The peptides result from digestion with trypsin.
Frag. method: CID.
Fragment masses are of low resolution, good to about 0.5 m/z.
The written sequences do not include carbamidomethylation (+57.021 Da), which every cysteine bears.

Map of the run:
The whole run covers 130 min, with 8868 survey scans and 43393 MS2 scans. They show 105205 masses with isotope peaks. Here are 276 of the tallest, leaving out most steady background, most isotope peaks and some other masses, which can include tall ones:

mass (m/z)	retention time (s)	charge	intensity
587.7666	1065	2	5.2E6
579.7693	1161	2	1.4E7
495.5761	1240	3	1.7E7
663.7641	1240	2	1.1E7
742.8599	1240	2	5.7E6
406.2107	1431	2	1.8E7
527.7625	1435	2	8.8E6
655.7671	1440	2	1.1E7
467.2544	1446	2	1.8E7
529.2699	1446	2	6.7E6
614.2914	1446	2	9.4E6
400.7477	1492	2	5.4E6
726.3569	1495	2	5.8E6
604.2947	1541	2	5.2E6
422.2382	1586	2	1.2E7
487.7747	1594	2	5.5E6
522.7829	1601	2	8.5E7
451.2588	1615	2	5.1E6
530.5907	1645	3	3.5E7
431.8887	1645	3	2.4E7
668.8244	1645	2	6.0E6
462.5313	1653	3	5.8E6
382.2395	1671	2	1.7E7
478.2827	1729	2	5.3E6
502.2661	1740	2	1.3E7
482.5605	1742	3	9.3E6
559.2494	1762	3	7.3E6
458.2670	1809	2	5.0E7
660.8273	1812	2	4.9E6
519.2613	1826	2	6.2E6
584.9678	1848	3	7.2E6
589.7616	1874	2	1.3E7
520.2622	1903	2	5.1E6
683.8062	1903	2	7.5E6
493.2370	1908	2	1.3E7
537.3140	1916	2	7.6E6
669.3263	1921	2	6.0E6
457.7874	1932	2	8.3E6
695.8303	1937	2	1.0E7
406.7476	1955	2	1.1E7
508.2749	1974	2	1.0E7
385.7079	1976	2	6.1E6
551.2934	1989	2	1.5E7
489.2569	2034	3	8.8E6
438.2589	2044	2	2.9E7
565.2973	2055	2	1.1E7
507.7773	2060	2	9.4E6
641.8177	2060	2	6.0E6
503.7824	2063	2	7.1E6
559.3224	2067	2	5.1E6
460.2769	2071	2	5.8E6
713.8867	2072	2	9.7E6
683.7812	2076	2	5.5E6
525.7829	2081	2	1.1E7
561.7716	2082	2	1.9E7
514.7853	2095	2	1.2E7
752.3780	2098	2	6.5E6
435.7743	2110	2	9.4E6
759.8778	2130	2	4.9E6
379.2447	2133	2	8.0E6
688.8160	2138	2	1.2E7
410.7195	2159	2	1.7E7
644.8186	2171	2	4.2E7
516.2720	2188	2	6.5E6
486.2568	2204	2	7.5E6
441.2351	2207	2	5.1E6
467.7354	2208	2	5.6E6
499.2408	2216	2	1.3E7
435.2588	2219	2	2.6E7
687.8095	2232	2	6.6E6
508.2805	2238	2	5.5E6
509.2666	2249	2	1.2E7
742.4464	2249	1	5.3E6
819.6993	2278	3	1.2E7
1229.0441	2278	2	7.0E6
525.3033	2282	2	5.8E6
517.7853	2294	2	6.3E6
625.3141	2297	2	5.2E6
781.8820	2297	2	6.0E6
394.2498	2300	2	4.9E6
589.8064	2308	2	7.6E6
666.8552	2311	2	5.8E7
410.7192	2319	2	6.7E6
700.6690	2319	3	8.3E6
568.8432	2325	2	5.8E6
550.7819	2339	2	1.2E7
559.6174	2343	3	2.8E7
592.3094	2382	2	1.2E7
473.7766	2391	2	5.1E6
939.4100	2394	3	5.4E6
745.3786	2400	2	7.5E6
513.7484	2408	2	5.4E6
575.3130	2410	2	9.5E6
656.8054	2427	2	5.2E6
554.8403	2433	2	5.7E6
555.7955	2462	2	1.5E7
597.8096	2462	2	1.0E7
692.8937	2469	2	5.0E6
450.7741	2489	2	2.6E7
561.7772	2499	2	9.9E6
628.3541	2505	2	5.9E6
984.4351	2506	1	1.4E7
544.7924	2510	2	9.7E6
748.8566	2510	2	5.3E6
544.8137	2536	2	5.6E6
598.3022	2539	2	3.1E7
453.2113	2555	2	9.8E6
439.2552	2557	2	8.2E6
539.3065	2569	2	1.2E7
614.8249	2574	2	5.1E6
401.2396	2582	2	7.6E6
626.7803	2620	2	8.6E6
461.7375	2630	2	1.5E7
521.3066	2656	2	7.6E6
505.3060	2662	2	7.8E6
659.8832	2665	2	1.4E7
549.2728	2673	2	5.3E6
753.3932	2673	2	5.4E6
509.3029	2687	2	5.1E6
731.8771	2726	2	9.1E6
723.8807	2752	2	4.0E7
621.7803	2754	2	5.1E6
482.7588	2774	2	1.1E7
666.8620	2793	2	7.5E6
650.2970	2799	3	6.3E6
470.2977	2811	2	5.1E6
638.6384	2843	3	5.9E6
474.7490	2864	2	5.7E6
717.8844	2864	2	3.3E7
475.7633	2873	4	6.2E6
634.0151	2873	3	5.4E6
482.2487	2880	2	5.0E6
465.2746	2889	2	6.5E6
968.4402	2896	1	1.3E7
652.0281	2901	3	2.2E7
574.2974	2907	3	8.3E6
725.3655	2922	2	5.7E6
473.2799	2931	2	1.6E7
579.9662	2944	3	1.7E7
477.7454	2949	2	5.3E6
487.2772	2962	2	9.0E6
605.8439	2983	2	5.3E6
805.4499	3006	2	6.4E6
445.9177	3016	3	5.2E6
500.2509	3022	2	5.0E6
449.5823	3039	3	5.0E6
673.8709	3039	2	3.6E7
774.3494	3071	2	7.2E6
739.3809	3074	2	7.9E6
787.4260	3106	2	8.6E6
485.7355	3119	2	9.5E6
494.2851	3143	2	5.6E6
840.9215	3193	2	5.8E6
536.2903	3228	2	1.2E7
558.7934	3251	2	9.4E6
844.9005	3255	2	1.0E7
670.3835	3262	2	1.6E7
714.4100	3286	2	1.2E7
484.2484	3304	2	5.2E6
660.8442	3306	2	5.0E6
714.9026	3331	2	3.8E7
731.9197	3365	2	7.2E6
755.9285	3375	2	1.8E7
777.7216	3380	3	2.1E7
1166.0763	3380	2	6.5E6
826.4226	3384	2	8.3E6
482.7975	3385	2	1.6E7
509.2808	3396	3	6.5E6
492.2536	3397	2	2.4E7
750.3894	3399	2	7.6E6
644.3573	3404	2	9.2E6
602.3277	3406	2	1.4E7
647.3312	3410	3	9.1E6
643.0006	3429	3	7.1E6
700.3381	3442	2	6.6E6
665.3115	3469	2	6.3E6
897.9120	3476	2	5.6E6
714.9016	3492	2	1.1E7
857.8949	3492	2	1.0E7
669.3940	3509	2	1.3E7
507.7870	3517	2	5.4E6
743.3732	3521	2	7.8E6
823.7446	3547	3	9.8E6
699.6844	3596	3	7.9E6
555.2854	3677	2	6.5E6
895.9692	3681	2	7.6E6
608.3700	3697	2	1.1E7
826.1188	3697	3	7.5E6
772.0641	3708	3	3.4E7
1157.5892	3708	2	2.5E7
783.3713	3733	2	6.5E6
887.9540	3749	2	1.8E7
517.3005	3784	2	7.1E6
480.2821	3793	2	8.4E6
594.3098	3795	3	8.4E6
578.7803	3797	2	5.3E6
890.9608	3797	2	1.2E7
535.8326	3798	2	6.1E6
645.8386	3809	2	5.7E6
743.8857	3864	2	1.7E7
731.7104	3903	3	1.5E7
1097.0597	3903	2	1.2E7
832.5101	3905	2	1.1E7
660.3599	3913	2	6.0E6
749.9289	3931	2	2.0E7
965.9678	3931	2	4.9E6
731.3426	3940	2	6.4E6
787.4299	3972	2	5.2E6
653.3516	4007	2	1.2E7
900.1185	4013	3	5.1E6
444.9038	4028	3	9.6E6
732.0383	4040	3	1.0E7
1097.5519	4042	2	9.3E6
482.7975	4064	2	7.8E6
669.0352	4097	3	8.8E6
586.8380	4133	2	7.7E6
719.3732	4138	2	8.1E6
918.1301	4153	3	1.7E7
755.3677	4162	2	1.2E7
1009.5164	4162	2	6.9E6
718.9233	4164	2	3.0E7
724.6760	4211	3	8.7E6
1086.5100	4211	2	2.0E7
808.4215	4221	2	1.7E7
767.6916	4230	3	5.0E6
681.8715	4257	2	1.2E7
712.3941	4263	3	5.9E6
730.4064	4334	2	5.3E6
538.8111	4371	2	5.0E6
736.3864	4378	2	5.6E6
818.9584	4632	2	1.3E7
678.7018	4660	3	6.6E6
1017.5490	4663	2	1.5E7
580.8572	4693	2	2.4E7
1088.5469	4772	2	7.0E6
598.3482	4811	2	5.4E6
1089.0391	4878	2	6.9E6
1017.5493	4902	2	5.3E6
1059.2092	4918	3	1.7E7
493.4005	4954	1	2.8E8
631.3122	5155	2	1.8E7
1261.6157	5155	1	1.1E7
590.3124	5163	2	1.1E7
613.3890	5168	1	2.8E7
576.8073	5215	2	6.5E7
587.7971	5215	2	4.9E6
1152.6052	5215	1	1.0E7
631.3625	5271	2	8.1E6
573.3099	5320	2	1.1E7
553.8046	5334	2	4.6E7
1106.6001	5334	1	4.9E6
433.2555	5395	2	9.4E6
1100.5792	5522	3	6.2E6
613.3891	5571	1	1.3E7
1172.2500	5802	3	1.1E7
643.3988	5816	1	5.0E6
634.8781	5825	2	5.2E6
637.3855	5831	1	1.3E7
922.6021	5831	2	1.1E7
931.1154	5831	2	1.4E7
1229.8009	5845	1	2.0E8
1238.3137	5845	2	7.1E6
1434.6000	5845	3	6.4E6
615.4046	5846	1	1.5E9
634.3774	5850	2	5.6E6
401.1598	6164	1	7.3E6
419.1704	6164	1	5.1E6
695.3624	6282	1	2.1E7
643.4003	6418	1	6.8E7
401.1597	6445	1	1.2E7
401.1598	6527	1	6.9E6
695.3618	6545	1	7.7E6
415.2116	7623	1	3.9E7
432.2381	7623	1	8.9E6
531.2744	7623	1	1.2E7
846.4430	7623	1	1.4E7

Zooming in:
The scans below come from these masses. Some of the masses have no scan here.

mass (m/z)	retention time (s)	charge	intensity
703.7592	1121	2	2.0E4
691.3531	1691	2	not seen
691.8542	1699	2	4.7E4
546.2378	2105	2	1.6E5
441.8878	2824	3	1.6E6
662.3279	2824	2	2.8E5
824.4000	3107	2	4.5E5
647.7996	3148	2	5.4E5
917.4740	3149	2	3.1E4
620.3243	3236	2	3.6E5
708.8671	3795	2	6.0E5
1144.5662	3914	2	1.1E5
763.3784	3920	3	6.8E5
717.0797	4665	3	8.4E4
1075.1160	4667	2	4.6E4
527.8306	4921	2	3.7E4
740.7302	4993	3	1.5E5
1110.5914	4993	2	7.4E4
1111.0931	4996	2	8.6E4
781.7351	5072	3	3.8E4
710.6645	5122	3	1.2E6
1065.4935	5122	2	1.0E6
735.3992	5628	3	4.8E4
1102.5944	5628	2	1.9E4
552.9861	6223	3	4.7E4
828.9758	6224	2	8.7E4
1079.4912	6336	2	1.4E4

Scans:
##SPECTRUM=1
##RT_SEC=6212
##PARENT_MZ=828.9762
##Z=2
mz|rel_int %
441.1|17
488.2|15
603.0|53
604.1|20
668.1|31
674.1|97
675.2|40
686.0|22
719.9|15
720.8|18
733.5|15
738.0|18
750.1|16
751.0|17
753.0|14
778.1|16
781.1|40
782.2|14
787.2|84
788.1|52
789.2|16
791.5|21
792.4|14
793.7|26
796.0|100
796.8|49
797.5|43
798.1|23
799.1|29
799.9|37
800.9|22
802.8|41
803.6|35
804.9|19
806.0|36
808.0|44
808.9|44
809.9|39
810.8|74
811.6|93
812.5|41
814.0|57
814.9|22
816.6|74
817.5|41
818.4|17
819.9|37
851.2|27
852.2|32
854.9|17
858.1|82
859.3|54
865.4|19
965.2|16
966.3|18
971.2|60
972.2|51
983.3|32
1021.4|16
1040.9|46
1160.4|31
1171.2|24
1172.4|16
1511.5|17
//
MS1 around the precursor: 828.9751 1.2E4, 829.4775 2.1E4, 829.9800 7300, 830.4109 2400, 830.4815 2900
Labelled peaks: 488.2 = y4; 603.0 = y5 +D; 674.1 = y6 +A; 787.2 = y7 +L; 858.1 = y8 +A; 971.2 = y9 +L; 1171.2 = y11 +SL; 751.0 = y14++ +TLD; 686.0 = b7; 799.1 = b8 +L; 983.3 = b10 +AL; 668.1 = b7-H2O; 852.2 = b9-H2O; 965.2 = b10-H2O; 819.9 = parent-H2O++; 604.1 = y5 isotope; 675.2 = y6 isotope; 788.1 = y7 isotope; 859.3 = y8 isotope; 1172.4 = y11 isotope
Candidates:
#1 VGTLDSLLALADDLIK, confident, 99%

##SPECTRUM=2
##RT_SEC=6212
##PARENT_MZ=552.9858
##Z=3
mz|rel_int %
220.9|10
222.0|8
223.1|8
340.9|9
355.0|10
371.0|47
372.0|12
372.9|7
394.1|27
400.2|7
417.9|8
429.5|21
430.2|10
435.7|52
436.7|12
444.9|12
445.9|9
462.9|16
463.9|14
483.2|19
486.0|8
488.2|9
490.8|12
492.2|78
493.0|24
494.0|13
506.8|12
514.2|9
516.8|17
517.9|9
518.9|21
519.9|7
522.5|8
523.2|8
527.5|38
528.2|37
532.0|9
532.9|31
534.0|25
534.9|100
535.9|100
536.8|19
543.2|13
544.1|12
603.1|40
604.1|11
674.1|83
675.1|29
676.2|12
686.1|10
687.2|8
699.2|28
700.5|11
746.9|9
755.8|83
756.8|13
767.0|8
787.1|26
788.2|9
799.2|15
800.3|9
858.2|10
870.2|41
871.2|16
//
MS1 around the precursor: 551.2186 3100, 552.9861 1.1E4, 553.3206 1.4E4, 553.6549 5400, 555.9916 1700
The same neutral mass as scan 1, in a different charge state and at about the same time. Shared peaks include that scan's b7, b8, y4, y5, y6, y7 and y8.
Labelled peaks: 488.2 = y4; 603.1 = y5 +D; 674.1 = y6 +A; 787.1 = y7 +L; 394.1 = y7++; 858.2 = y8 +A; 429.5 = y8++; 371.0 = b4; 486.0 = b5 +D; 686.1 = b7 +SL; 799.2 = b8 +L; 400.2 = b8++; 870.2 = b9 +A; 435.7 = b9++; 492.2 = b10++ +L; 527.5 = b11++ +A; 699.2 = b14++ +DDL; 755.8 = b15++ +I; 483.2 = b10-H2O++; 372.0 = b4 isotope; 604.1 = y5 isotope; 675.1 = y6 isotope; 788.2 = y7 isotope; 800.3 = b8 isotope; 871.2 = b9 isotope
Candidates:
#1 VGTLDSLLALADDLIK, confident, 99%

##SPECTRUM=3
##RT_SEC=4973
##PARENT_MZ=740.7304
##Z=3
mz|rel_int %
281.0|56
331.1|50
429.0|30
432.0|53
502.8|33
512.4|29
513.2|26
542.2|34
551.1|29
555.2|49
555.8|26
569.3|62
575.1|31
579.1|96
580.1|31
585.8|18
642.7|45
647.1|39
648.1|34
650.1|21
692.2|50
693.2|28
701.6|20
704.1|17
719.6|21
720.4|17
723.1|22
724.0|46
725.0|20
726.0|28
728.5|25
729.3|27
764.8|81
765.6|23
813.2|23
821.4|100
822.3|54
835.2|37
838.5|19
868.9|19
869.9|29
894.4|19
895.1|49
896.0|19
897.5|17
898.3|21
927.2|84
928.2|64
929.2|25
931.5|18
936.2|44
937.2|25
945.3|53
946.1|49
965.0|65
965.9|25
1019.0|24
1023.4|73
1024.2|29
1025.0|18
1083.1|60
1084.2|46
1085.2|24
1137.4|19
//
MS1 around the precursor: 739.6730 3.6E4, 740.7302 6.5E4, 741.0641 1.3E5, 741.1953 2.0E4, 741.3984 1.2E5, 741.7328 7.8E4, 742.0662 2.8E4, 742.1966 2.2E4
Labelled peaks: 331.1 = y3 +GVR; 432.0 = y4 +T; 579.1 = y5 +F; 692.2 = y6 +L; 936.2 = y8 +DE; 1083.1 = y9 +M(ox); 542.2 = y9++; 647.1 = y11++ +PI; 704.1 = y12++ +N; 835.2 = y14++ +VY; 551.1 = b6; 650.1 = b7 +V; 813.2 = b8 +Y; 927.2 = b9 +N; 512.4 = b10++ +P; 1137.4 = b11 +I; 569.3 = b11++; 642.7 = b12++ +M(ox); 764.8 = b14++ +DE; 895.1 = b16++ +LF; 945.3 = b17++ +T; 1023.4 = b19++ +GV; 965.0 = b18-H2O++; 821.4 = y7 or b15++; 580.1 = y5 isotope; 693.2 = y6 isotope; 937.2 = y8 isotope; 1084.2 = y9 isotope
Candidates:
#1 IPAIGVVYNPIM(ox)DELFTGVR, confident, 99%

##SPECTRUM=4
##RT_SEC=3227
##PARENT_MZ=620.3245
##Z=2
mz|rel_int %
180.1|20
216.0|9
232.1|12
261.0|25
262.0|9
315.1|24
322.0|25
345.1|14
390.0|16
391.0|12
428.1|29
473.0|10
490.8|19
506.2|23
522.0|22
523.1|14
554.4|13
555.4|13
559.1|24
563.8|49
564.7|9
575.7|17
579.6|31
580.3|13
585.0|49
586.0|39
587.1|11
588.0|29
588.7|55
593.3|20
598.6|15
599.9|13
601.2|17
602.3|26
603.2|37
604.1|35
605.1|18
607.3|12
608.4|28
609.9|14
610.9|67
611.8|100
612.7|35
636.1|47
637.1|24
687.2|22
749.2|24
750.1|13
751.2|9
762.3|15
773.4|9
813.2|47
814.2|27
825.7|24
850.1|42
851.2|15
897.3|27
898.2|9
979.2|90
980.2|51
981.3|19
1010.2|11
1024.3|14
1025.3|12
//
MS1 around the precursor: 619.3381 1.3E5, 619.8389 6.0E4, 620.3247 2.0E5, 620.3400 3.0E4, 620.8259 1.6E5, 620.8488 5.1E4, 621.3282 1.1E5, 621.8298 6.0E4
Labelled peaks: 322.0 = y2 +FR; 522.0 = y4 +SI; 636.1 = y5 +N; 749.2 = y6 +I; 850.1 = y7 +T; 979.2 = y8 +E; 563.8 = y9++ +M(ox); 261.0 = b2 +LM(ox); 390.0 = b3 +E; 490.8 = b4 +T; 473.0 = b4-H2O; 610.9 = parent-H2O++; 637.1 = y5 isotope; 750.1 = y6 isotope; 851.2 = y7 isotope; 980.2 = y8 isotope
Candidates:
#1 LM(ox)ETINSIFR, confident, 99%

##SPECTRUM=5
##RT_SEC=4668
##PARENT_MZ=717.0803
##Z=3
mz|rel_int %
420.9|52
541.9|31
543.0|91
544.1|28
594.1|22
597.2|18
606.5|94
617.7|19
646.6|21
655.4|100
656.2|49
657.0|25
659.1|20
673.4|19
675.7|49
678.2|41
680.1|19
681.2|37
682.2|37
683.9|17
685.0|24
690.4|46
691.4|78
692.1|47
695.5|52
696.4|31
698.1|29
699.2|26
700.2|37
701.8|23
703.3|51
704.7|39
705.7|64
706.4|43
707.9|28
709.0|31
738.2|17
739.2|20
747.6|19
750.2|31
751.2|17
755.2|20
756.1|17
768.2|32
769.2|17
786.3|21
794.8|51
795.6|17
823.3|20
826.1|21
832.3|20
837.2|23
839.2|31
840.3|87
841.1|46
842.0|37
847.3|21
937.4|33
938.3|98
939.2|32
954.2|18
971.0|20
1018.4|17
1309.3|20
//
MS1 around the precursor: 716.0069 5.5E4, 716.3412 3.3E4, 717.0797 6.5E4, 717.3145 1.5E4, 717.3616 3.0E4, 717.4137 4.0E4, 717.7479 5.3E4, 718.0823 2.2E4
Labelled peaks: 543.0 = y5; 840.3 = y8 +PSI; 954.2 = y9 +N; 606.5 = y11++ +EQ; 691.4 = y13++ +AV; 1018.4 = y20++; 768.2 = b8; 839.2 = b9 +A; 938.3 = b10 +V; 1309.3 = b13 +EQN; 823.3 = y8-NH3; 597.2 = y11-H2O++; 738.2 = b15-H2O++; 794.8 = b16-H2O++; 541.9 = y10++ or b6; 747.6 = y14++ or b15++; 544.1 = y5 isotope; 769.2 = b8 isotope; 841.1 = y8 isotope; 939.2 = b10 isotope
Candidates:
#1 LGGLNSLLAVEQNPSIPLVSK, confident, 99%

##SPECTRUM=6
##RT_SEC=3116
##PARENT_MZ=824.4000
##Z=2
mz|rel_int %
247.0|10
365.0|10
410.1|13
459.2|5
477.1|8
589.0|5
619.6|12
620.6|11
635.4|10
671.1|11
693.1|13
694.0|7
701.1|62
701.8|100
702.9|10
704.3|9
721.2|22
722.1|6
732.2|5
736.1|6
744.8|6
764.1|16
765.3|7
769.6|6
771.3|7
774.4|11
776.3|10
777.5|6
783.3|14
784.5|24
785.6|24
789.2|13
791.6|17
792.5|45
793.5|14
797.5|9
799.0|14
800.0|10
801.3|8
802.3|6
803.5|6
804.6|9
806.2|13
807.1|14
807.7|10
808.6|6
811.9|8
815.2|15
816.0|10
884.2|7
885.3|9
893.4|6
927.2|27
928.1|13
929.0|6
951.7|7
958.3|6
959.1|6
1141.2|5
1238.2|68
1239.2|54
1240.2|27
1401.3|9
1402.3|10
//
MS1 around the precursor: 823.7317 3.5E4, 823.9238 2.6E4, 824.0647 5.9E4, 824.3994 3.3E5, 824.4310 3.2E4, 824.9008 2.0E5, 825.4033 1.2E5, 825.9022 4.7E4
Labelled peaks: 477.1 = y4; 693.1 = y6 +SE; 764.1 = y7 +A; 927.2 = y8 +Y; 1238.2 = y11 +PTL; 619.6 = y11++; 701.8 = y12++ +Y; 247.0 = b2 +VF; 410.1 = b3 +Y; 721.2 = b6 +PTL; 884.2 = b7 +Y; 459.2 = y4-H2O; 815.2 = parent-H2O++; 694.0 = y6 isotope; 722.1 = b6 isotope; 765.3 = y7 isotope; 928.1 = y8 isotope; 1239.2 = y11 isotope
Candidates:
#1 VFYPTLYASESENK, confident, 99%

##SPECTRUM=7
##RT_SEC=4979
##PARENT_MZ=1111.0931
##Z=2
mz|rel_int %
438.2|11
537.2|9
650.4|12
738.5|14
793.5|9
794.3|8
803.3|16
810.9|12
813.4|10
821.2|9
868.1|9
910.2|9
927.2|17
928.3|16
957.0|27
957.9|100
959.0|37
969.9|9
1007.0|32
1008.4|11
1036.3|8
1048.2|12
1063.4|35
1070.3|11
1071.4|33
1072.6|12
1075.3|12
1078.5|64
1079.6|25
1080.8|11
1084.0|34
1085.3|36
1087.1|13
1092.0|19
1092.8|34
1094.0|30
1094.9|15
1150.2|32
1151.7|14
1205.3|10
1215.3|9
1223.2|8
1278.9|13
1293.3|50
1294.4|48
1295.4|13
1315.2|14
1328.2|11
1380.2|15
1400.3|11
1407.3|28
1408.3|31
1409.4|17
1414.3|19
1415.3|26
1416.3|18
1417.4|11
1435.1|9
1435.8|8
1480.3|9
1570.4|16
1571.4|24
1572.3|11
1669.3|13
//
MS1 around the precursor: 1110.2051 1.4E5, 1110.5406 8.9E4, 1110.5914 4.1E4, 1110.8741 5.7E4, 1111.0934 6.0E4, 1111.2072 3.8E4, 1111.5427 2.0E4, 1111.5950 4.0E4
Labelled peaks: 821.2 = y7; 1293.3 = y11; 1407.3 = y12 +N; 1570.4 = y13 +Y; 1669.3 = y14 +V; 969.9 = y17++ +IGV; 650.4 = b7; 813.4 = b8 +Y; 927.2 = b9 +N; 910.2 = b9-NH3; 1294.4 = y11 isotope; 1408.3 = y12 isotope
Candidates:
#1 IPAIGVVYNPIM(ox)DELFTGVR via the M+1 peak, leaning, 65%

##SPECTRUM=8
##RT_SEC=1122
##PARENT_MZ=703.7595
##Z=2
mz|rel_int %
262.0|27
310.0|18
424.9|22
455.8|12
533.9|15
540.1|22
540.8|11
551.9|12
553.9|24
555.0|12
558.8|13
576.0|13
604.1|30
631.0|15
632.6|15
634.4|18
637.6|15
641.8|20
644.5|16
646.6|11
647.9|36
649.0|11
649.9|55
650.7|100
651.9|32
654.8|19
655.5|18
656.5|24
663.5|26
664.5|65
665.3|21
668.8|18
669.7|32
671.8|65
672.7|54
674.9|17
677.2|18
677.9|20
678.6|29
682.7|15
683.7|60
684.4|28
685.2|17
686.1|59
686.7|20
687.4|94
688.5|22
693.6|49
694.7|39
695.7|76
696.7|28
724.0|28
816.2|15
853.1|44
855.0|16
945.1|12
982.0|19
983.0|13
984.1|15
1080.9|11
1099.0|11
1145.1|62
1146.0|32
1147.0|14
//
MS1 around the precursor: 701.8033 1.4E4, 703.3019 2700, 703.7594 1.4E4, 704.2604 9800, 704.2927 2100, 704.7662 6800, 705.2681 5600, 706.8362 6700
Labelled peaks: 551.9 = y4; 724.0 = y6 +GD; 853.1 = y7 +E; 982.0 = y8 +E; 1145.1 = y9 +Y; 646.6 = y10++ +M(ox); 262.0 = b2 +NM(ox); 424.9 = b3 +Y; 553.9 = b4 +E; 855.0 = b7 +EGD; 984.1 = b8 +E; 533.9 = y4-H2O; 555.0 = b4 isotope; 983.0 = y8 isotope; 1146.0 = y9 isotope
Candidates:
#1 NM(ox)YEEGDEEM(ox)K, confident, 99%

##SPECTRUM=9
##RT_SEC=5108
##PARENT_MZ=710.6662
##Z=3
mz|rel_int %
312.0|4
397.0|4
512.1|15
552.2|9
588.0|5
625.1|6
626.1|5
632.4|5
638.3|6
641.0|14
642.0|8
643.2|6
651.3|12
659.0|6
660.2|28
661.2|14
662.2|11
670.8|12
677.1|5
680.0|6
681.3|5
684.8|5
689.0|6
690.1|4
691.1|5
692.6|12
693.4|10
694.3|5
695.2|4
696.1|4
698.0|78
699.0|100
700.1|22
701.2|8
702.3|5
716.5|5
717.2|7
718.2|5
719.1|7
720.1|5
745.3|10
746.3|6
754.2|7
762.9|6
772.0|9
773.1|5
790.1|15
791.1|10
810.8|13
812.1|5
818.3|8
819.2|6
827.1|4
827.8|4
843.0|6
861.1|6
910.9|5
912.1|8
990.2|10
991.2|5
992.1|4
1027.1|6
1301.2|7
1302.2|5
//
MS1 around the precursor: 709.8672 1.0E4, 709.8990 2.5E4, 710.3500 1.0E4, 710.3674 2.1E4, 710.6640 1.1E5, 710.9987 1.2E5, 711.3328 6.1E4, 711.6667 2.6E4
Labelled peaks: 397.0 = y3 +SYK; 512.1 = y4 +D; 641.0 = y5 +E; 698.0 = y6 +G; 912.1 = y8 +TL; 670.8 = y12++; 827.1 = y15++ +EAI; 677.1 = b6; 790.1 = b7 +I; 861.1 = b8 +A; 990.2 = b9 +E; 552.2 = b10++ +L; 660.2 = b12++ +DT; 745.3 = b14++ +LG; 680.0 = y6-H2O; 588.0 = b5-H2O; 659.0 = b6-H2O; 772.0 = b7-H2O; 651.3 = b12-H2O++; 773.1 = b7-H2O isotope; 991.2 = b9 isotope
Candidates:
#1 EAFEEAIAELDTLGEDSYK, confident, 99%

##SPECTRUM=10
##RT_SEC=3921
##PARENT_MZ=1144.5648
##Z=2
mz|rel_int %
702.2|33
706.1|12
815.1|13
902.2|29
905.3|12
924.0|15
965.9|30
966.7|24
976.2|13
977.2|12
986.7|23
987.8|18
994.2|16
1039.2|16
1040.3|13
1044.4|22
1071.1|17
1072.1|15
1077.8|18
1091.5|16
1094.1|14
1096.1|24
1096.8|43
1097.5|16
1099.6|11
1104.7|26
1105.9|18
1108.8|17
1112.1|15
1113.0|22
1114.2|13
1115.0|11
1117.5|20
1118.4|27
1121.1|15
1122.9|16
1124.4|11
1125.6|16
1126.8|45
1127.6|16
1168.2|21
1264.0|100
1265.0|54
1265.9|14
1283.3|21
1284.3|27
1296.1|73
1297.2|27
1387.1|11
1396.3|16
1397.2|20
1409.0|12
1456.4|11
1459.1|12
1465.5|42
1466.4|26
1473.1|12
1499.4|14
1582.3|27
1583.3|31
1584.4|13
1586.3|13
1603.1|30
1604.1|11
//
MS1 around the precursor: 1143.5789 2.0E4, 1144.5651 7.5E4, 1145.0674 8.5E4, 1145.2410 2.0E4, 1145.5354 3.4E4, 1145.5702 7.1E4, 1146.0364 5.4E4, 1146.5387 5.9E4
Labelled peaks: 702.2 = y7; 815.1 = y8 +I; 902.2 = y9 +S; 1039.2 = y10 +H; 1168.2 = y11 +E; 1283.3 = y12 +D; 1396.3 = y13 +L; 905.3 = y16++ +QVW; 986.7 = y17++ +Y; 1044.4 = y18++ +D; 706.1 = b6; 1586.3 = b13; 1456.4 = b12-NH3; 1040.3 = y10 isotope
Candidates:
#1 SLDYQVWLDEHSIGGAELQK, confident, 99%

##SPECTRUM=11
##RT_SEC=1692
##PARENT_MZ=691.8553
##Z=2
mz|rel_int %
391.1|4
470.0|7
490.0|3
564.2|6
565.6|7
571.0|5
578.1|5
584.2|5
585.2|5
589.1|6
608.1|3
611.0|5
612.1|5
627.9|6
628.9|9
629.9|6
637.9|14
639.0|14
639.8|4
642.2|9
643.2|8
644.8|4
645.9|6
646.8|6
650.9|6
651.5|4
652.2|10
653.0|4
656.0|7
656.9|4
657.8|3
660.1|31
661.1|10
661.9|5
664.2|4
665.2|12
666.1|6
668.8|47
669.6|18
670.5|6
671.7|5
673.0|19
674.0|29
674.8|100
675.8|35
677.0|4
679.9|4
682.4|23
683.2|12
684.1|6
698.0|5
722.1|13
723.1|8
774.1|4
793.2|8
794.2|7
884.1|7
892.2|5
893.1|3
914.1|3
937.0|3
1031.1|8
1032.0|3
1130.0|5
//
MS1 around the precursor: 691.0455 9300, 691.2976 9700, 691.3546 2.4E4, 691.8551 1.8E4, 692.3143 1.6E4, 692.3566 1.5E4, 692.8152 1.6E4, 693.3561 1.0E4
Labelled peaks: 608.1 = y6; 665.2 = y7 +G; 722.1 = y8 +G; 793.2 = y9 +A; 892.2 = y10 +V; 490.0 = b5; 589.1 = b6 +V; 660.1 = b7 +A; 774.1 = b9 +GG; 571.0 = b6-H2O; 642.2 = b7-H2O; 391.1 = a4; 682.4 = parent-H2O++; 661.1 = b7 isotope; 666.1 = y7 isotope; 893.1 = y10 isotope
Candidates:
#1 GTM(ox)LAVAGGSSTSVK via the M+1 peak, tentative, 50%

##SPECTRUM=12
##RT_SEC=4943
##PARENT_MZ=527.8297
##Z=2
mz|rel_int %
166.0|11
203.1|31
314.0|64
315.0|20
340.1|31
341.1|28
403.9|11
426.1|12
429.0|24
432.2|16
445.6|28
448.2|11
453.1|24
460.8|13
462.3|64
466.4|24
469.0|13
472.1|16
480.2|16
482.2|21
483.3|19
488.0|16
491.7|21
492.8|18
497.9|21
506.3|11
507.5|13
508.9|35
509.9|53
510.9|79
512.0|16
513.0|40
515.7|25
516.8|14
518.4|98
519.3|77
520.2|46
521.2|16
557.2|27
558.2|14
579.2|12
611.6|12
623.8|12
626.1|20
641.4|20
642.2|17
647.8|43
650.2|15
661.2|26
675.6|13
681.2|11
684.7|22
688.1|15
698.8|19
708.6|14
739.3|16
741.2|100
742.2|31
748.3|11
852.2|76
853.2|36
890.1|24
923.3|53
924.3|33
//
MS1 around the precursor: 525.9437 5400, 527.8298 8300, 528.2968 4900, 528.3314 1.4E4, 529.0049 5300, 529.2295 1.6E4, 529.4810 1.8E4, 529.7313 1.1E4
Labelled peaks: 203.1 = y2 +AL; 429.0 = y4 +LL; 557.2 = y5 +Q; 741.2 = y7 +PS; 314.0 = b3 +VLT; 626.1 = b6 +PSQ; 739.3 = b7 +L; 852.2 = b8 +L; 923.3 = b9 +A; 480.2 = b5-H2O; 518.4 = parent-H2O++; 742.2 = y7 isotope; 853.2 = b8 isotope; 924.3 = b9 isotope
Candidates:
#1 VLTPSQLLAL, confident, 98%

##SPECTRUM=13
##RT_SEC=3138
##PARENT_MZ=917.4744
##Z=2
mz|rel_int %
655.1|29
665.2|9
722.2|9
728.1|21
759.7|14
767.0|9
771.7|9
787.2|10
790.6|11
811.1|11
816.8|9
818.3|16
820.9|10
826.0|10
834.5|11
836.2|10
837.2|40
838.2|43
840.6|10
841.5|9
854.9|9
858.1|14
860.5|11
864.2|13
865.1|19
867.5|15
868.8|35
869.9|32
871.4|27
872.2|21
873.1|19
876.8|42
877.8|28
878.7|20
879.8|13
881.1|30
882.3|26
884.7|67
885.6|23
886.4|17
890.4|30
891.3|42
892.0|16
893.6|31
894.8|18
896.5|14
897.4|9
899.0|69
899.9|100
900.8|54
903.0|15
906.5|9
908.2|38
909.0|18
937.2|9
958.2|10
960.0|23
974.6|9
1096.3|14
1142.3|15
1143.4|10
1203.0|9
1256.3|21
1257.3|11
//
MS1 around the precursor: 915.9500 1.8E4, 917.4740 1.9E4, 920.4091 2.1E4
Labelled peaks: 728.1 = y8; 958.2 = y10 +TE; 1142.3 = y12 +PS; 1256.3 = y14 +GG; 908.2 = parent-H2O++; 1143.4 = y12 isotope; 1257.3 = y14 isotope
Candidates:
#1 IM(ox)AFVGGPSTEGPGAIVSK, fairly confident, 90%

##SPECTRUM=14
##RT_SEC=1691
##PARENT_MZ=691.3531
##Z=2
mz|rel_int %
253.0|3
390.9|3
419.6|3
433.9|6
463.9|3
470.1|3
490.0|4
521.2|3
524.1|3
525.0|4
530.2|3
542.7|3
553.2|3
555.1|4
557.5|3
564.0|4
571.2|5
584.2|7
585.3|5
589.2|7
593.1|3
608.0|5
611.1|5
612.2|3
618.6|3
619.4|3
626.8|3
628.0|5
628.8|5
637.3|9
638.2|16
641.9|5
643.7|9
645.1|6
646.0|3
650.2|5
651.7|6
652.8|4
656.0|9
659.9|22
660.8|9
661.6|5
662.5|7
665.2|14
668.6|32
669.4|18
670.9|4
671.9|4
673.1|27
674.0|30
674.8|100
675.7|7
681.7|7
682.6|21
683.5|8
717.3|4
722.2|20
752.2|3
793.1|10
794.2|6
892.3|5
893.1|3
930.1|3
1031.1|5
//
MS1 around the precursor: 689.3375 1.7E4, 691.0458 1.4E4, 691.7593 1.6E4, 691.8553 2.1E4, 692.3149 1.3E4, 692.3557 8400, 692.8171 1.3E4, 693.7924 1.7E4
Labelled peaks: 521.2 = y5; 665.2 = y7 +GS; 722.2 = y8 +G; 793.1 = y9 +A; 892.3 = y10 +V; 490.0 = b5; 589.2 = b6 +V; 717.3 = b8 +AG; 571.2 = b6-H2O; 390.9 = a4; 794.2 = y9 isotope
Candidates:
#1 GTM(ox)LAVAGGSSTSVK, confident, 99%

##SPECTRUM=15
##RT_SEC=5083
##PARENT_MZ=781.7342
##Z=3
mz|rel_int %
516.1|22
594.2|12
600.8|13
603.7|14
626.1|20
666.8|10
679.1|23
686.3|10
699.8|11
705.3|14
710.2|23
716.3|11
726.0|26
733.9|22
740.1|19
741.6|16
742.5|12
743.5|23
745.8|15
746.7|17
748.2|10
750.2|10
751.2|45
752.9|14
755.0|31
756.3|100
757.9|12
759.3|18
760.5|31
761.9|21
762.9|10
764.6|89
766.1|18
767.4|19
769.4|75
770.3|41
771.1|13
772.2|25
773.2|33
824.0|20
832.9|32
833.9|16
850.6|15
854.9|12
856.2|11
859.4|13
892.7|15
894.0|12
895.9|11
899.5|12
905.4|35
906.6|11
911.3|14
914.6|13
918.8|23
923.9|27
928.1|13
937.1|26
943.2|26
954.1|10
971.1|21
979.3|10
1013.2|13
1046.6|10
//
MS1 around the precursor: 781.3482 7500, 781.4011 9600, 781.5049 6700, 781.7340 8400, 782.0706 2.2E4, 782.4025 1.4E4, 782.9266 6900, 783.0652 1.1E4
Labelled peaks: 516.1 = y4; 679.1 = y5 +Y; 767.4 = y14++; 859.4 = y16++ +PS; 832.9 = b16++; 773.2 = b15-H2O++; 905.4 = b17-H2O++; 626.1 = b5 or y11++
Candidates:
#1 YEGEFPSAVLGATQLTYLDLR, fairly confident, 90%

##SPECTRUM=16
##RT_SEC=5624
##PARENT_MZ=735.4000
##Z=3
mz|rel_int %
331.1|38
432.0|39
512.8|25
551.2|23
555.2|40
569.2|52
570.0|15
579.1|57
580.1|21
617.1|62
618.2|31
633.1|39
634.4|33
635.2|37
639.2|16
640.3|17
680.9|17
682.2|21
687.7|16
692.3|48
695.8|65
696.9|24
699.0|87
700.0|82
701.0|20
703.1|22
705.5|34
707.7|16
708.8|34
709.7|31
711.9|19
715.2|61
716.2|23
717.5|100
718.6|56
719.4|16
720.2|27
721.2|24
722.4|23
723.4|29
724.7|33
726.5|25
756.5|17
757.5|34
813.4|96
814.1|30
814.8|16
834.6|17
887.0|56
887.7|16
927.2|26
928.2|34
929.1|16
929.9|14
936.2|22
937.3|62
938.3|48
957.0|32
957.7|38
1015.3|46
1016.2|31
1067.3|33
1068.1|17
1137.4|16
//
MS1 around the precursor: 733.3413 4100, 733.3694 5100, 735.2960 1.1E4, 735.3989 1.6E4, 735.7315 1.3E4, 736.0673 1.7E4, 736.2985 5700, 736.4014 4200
Compared with scan 3, this peptide measures about 15.99 Da lighter. Shared peaks include that scan's b6, b10++, b11++, y3, y4, y5 and y6. Shifted by that mass, divided by the ion's charge: that scan's b12++ to 635.2, b16++ to 887.0, b17++ to 937.3, b19++ to 1015.3, y9 to 1067.3.
Labelled peaks: 331.1 = y3 +GVR; 432.0 = y4 +T; 579.1 = y5 +F; 692.3 = y6 +L; 1067.3 = y9 +MDE; 639.2 = y11++ +PI; 551.2 = b6; 512.8 = b10++; 569.2 = b11++ +I; 635.2 = b12++ +M; 887.0 = b16++; 937.3 = b17++ +T; 1015.3 = b19++ +GV; 813.4 = b8 or b15++; 580.1 = y5 isotope; 1068.1 = y9 isotope
Candidates:
#1 IPAIGVVYNPIMDELFTGVR, fairly confident, 90%

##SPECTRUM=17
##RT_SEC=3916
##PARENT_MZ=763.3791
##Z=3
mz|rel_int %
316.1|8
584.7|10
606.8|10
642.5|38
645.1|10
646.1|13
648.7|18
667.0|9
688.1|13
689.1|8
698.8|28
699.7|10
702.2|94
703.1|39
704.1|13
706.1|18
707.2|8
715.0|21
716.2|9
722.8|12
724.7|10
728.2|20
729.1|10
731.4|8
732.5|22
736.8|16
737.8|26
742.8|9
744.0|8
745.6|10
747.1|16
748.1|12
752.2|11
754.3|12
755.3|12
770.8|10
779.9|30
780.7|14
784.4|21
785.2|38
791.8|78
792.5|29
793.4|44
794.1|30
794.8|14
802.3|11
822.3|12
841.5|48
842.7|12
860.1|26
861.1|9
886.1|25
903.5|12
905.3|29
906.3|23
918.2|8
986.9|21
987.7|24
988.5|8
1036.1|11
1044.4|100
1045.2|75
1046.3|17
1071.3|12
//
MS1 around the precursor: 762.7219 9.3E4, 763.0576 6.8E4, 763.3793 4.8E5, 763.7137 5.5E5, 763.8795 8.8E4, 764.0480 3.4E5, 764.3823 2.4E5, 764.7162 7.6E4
Labelled peaks: 702.2 = y7; 584.7 = y11++; 642.5 = y12++ +D; 698.8 = y13++ +L; 791.8 = y14++ +W; 841.5 = y15++ +V; 1044.4 = y18++ +DYQ; 316.1 = b3 +SLD; 794.1 = b13++; 822.3 = b14++ +G; 785.2 = b13-H2O++; 703.1 = y7 isotope
Candidates:
#1 SLDYQVWLDEHSIGGAELQK, confident, 99%

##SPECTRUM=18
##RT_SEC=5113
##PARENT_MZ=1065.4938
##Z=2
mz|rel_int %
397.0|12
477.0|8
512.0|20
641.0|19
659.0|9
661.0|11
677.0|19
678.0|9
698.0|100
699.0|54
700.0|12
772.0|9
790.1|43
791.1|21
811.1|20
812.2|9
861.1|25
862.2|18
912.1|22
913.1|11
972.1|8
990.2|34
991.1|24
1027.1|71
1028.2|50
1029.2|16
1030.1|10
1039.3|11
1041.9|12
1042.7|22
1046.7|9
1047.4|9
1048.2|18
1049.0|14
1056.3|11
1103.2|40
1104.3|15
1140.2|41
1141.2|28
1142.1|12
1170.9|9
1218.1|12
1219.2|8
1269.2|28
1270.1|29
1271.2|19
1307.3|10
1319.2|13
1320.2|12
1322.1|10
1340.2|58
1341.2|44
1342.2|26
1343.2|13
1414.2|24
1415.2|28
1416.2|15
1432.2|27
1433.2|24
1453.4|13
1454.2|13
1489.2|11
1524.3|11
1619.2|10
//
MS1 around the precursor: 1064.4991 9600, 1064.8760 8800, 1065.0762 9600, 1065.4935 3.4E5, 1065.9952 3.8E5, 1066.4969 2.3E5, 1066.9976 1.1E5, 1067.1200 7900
Same neutral mass as scan 9, in a different charge state and at about the same time. The peaks in common include that scan's b7, b8, b9, y3, y4, y5, y6 and y8.
Labelled peaks: 397.0 = y3 +SYK; 512.0 = y4 +D; 641.0 = y5 +E; 698.0 = y6 +G; 811.1 = y7 +L; 912.1 = y8 +T; 1027.1 = y9 +D; 1140.2 = y10 +L; 1269.2 = y11 +E; 1340.2 = y12 +A; 1453.4 = y13 +I; 477.0 = b4; 677.0 = b6 +EA; 790.1 = b7 +I; 861.1 = b8 +A; 990.2 = b9 +E; 1103.2 = b10 +L; 1319.2 = b12 +DT; 659.0 = b6-H2O; 772.0 = b7-H2O; 972.1 = b9-H2O; 1056.3 = parent-H2O++; 678.0 = b6 isotope; 699.0 = y6 isotope; 791.1 = b7 isotope; 812.2 = y7 isotope; 913.1 = y8 isotope; 991.1 = b9 isotope; 1028.2 = y9 isotope; 1104.3 = b10 isotope; 1141.2 = y10 isotope; 1320.2 = b12 isotope; 1341.2 = y12 isotope; 1454.2 = y13 isotope
Candidates:
#1 EAFEEAIAELDTLGEDSYK, confident, 99%

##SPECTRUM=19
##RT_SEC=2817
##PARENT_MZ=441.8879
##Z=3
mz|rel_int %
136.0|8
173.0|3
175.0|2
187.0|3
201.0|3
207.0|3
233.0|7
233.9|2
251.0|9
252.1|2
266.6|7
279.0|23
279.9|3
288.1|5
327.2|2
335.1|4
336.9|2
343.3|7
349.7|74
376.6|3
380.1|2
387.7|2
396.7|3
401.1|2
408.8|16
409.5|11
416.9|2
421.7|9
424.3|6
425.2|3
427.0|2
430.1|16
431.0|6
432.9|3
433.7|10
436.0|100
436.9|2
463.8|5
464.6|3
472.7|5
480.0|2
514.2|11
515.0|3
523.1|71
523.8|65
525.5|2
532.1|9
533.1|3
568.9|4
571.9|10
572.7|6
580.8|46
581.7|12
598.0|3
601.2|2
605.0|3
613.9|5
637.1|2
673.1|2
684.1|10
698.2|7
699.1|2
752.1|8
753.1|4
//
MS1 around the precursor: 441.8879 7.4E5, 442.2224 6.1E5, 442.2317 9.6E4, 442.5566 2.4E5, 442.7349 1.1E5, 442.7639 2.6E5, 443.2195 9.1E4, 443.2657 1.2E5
Labelled peaks: 532.1 = y4; 408.8 = y6++ +FH; 472.7 = y7++ +Q; 523.1 = y8++ +T; 349.7 = y8+++; 580.8 = y9++ +D; 279.0 = b2 +YD; 396.7 = b6++; 571.9 = y9-H2O++; 251.0 = a2; 514.2 = y4-H2O or y8-H2O++; 436.0 = parent-H2O+++; 136.0 = Imm-Y; 533.1 = y4 isotope
Candidates:
#1 YDTQFHPLFR, confident, 99%

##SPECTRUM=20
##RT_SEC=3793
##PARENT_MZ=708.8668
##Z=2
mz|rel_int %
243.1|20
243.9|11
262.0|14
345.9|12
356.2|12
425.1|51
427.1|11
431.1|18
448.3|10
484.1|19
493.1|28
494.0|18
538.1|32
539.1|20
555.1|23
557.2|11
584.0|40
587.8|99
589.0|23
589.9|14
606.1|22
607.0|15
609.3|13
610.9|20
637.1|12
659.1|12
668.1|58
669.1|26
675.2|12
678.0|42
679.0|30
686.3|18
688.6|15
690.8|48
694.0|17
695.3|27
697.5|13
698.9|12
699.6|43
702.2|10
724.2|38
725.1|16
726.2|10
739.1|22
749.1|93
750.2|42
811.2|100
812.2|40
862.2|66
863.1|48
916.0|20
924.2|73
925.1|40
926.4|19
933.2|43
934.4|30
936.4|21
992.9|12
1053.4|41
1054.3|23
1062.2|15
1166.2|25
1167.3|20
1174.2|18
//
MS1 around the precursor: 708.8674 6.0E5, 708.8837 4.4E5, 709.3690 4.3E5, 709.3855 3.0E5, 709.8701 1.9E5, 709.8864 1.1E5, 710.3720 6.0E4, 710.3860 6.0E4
Labelled peaks: 262.0 = y2 +DK; 425.1 = y3 +Y; 538.1 = y4 +L; 637.1 = y5 +V; 724.2 = y6 +S; 811.2 = y7 +S; 924.2 = y8 +L; 1053.4 = y9 +E; 493.1 = b4; 606.1 = b5 +L; 345.9 = b3-H2O; 675.2 = b6-H2O; 699.6 = parent-H2O++; 725.1 = y6 isotope; 812.2 = y7 isotope; 925.1 = y8 isotope; 1054.3 = y9 isotope
Candidates:
#1 YSIELSSVLYDK, confident, 99%

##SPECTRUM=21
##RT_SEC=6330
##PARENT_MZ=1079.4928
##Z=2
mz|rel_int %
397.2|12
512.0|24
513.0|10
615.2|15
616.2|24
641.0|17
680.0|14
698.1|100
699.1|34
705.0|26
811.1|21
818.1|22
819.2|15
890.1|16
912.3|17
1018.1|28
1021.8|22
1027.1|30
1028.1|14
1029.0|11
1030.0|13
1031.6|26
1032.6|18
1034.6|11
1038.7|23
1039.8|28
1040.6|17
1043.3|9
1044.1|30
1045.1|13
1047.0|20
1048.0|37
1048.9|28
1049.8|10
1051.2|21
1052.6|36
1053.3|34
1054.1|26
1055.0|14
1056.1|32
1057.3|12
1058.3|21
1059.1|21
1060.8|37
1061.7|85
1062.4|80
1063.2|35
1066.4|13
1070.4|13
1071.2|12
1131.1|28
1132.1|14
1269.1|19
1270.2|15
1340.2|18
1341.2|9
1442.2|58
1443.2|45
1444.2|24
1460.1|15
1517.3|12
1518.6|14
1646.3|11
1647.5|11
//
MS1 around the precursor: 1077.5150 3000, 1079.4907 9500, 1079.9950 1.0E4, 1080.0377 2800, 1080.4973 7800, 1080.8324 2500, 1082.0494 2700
Against scan 9, this peptide measures about 27.99 Da heavier. Recurring here: scan 9's y3, y4, y5, y6 and y8. Moved by the same mass: scan 9's b6 to 705.0, b7 to 818.1, b9 to 1018.1.
Labelled peaks: 397.2 = y3 +SYK; 512.0 = y4 +D; 641.0 = y5 +E; 698.1 = y6 +G; 811.1 = y7 +L; 912.3 = y8 +T; 1027.1 = y9 +D; 1269.1 = y11 +EL; 1340.2 = y12 +A; 705.0 = b6; 818.1 = b7 +I; 1018.1 = b9 +AE; 1131.1 = b10 +L; 1517.3 = b14; 680.0 = y6-H2O; 616.2 = b5-H2O; 1070.4 = parent-H2O++; 513.0 = y4 isotope; 699.1 = y6 isotope; 819.2 = b7 isotope; 1028.1 = y9 isotope; 1132.1 = b10 isotope; 1270.2 = y11 isotope; 1341.2 = y12 isotope
Candidates:
#1 (fo)-EAFEEAIAELDTLGEDSYK, fairly confident, 85%

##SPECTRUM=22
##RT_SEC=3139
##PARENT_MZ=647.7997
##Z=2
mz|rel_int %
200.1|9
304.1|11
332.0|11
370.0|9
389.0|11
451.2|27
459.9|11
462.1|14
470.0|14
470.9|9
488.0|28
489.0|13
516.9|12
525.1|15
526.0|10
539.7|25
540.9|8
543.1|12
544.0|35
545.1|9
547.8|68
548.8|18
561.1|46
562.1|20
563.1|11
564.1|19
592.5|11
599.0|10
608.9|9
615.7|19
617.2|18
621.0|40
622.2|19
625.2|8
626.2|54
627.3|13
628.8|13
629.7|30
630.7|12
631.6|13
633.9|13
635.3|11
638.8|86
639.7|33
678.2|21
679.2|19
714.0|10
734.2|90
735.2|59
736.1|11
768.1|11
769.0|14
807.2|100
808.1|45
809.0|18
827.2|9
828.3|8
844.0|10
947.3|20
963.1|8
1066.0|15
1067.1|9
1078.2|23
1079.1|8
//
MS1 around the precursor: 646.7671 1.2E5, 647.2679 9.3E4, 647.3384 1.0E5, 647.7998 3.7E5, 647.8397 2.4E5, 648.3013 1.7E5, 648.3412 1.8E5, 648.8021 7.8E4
Labelled peaks: 304.1 = y2 +ER; 451.2 = y3 +F; 564.1 = y4 +L; 678.2 = y5 +N; 807.2 = y6 +E; 539.7 = y9++ +DGV; 332.0 = b3 +TDD; 389.0 = b4 +G; 488.0 = b5 +V; 617.2 = b6 +E; 470.0 = b5-H2O; 599.0 = b6-H2O; 714.0 = b7-NH3; 827.2 = b8-NH3; 638.8 = parent-H2O++; 808.1 = y6 isotope
Candidates:
#1 TDDGVENLFER, confident, 99%

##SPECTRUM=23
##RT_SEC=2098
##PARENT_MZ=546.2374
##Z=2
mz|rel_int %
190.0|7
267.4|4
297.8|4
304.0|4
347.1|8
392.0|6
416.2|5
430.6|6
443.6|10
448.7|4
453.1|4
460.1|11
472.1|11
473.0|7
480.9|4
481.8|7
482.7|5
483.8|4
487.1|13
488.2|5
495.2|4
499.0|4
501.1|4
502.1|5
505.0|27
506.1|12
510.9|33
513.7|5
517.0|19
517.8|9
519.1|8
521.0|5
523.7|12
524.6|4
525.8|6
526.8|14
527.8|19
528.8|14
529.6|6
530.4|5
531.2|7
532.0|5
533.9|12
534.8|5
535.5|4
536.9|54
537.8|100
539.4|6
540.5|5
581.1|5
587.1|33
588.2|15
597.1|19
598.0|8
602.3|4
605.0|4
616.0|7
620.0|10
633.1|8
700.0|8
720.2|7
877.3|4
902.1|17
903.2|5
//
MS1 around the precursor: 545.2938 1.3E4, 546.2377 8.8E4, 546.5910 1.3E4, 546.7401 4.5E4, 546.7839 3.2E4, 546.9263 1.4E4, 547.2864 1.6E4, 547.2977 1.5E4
Labelled peaks: 304.0 = y2 +ER; 472.1 = y4 +PA; 587.1 = y5 +D; 902.1 = y8 +DSL; 190.0 = b1 +(ac)-M(ox); 392.0 = b3 +DS; 505.0 = b4 +L; 620.0 = b5 +D; 487.1 = b4-H2O; 536.9 = parent-H2O++; 488.2 = b4-H2O isotope; 506.1 = b4 isotope; 588.2 = y5 isotope; 903.2 = y8 isotope
Candidates:
#1 (ac)-M(ox)DSLDPAER, confident, 99%

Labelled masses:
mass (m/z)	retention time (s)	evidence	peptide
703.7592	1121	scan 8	NM(ox)YEEGDEEM(ox)K
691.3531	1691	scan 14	GTM(ox)LAVAGGSSTSVK
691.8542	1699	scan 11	GTM(ox)LAVAGGSSTSVK via the M+1 peak (only a guess)
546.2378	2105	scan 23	(ac)-M(ox)DSLDPAER
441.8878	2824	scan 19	YDTQFHPLFR
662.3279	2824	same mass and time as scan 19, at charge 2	YDTQFHPLFR
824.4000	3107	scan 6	VFYPTLYASESENK
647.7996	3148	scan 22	TDDGVENLFER
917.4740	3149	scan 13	IM(ox)AFVGGPSTEGPGAIVSK
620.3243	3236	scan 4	LM(ox)ETINSIFR
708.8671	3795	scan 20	YSIELSSVLYDK
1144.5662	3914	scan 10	SLDYQVWLDEHSIGGAELQK
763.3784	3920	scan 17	SLDYQVWLDEHSIGGAELQK
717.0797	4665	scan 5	LGGLNSLLAVEQNPSIPLVSK
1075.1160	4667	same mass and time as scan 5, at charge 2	LGGLNSLLAVEQNPSIPLVSK
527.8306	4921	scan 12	VLTPSQLLAL
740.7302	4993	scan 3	IPAIGVVYNPIM(ox)DELFTGVR
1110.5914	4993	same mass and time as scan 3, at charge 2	IPAIGVVYNPIM(ox)DELFTGVR
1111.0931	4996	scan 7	IPAIGVVYNPIM(ox)DELFTGVR via the M+1 peak (uncertain)
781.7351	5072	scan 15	YEGEFPSAVLGATQLTYLDLR
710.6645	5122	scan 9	EAFEEAIAELDTLGEDSYK
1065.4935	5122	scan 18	EAFEEAIAELDTLGEDSYK
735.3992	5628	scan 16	IPAIGVVYNPIMDELFTGVR
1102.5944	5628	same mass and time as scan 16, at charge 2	IPAIGVVYNPIMDELFTGVR
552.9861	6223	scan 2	VGTLDSLLALADDLIK
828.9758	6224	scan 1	VGTLDSLLALADDLIK
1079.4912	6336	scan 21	(fo)-EAFEEAIAELDTLGEDSYK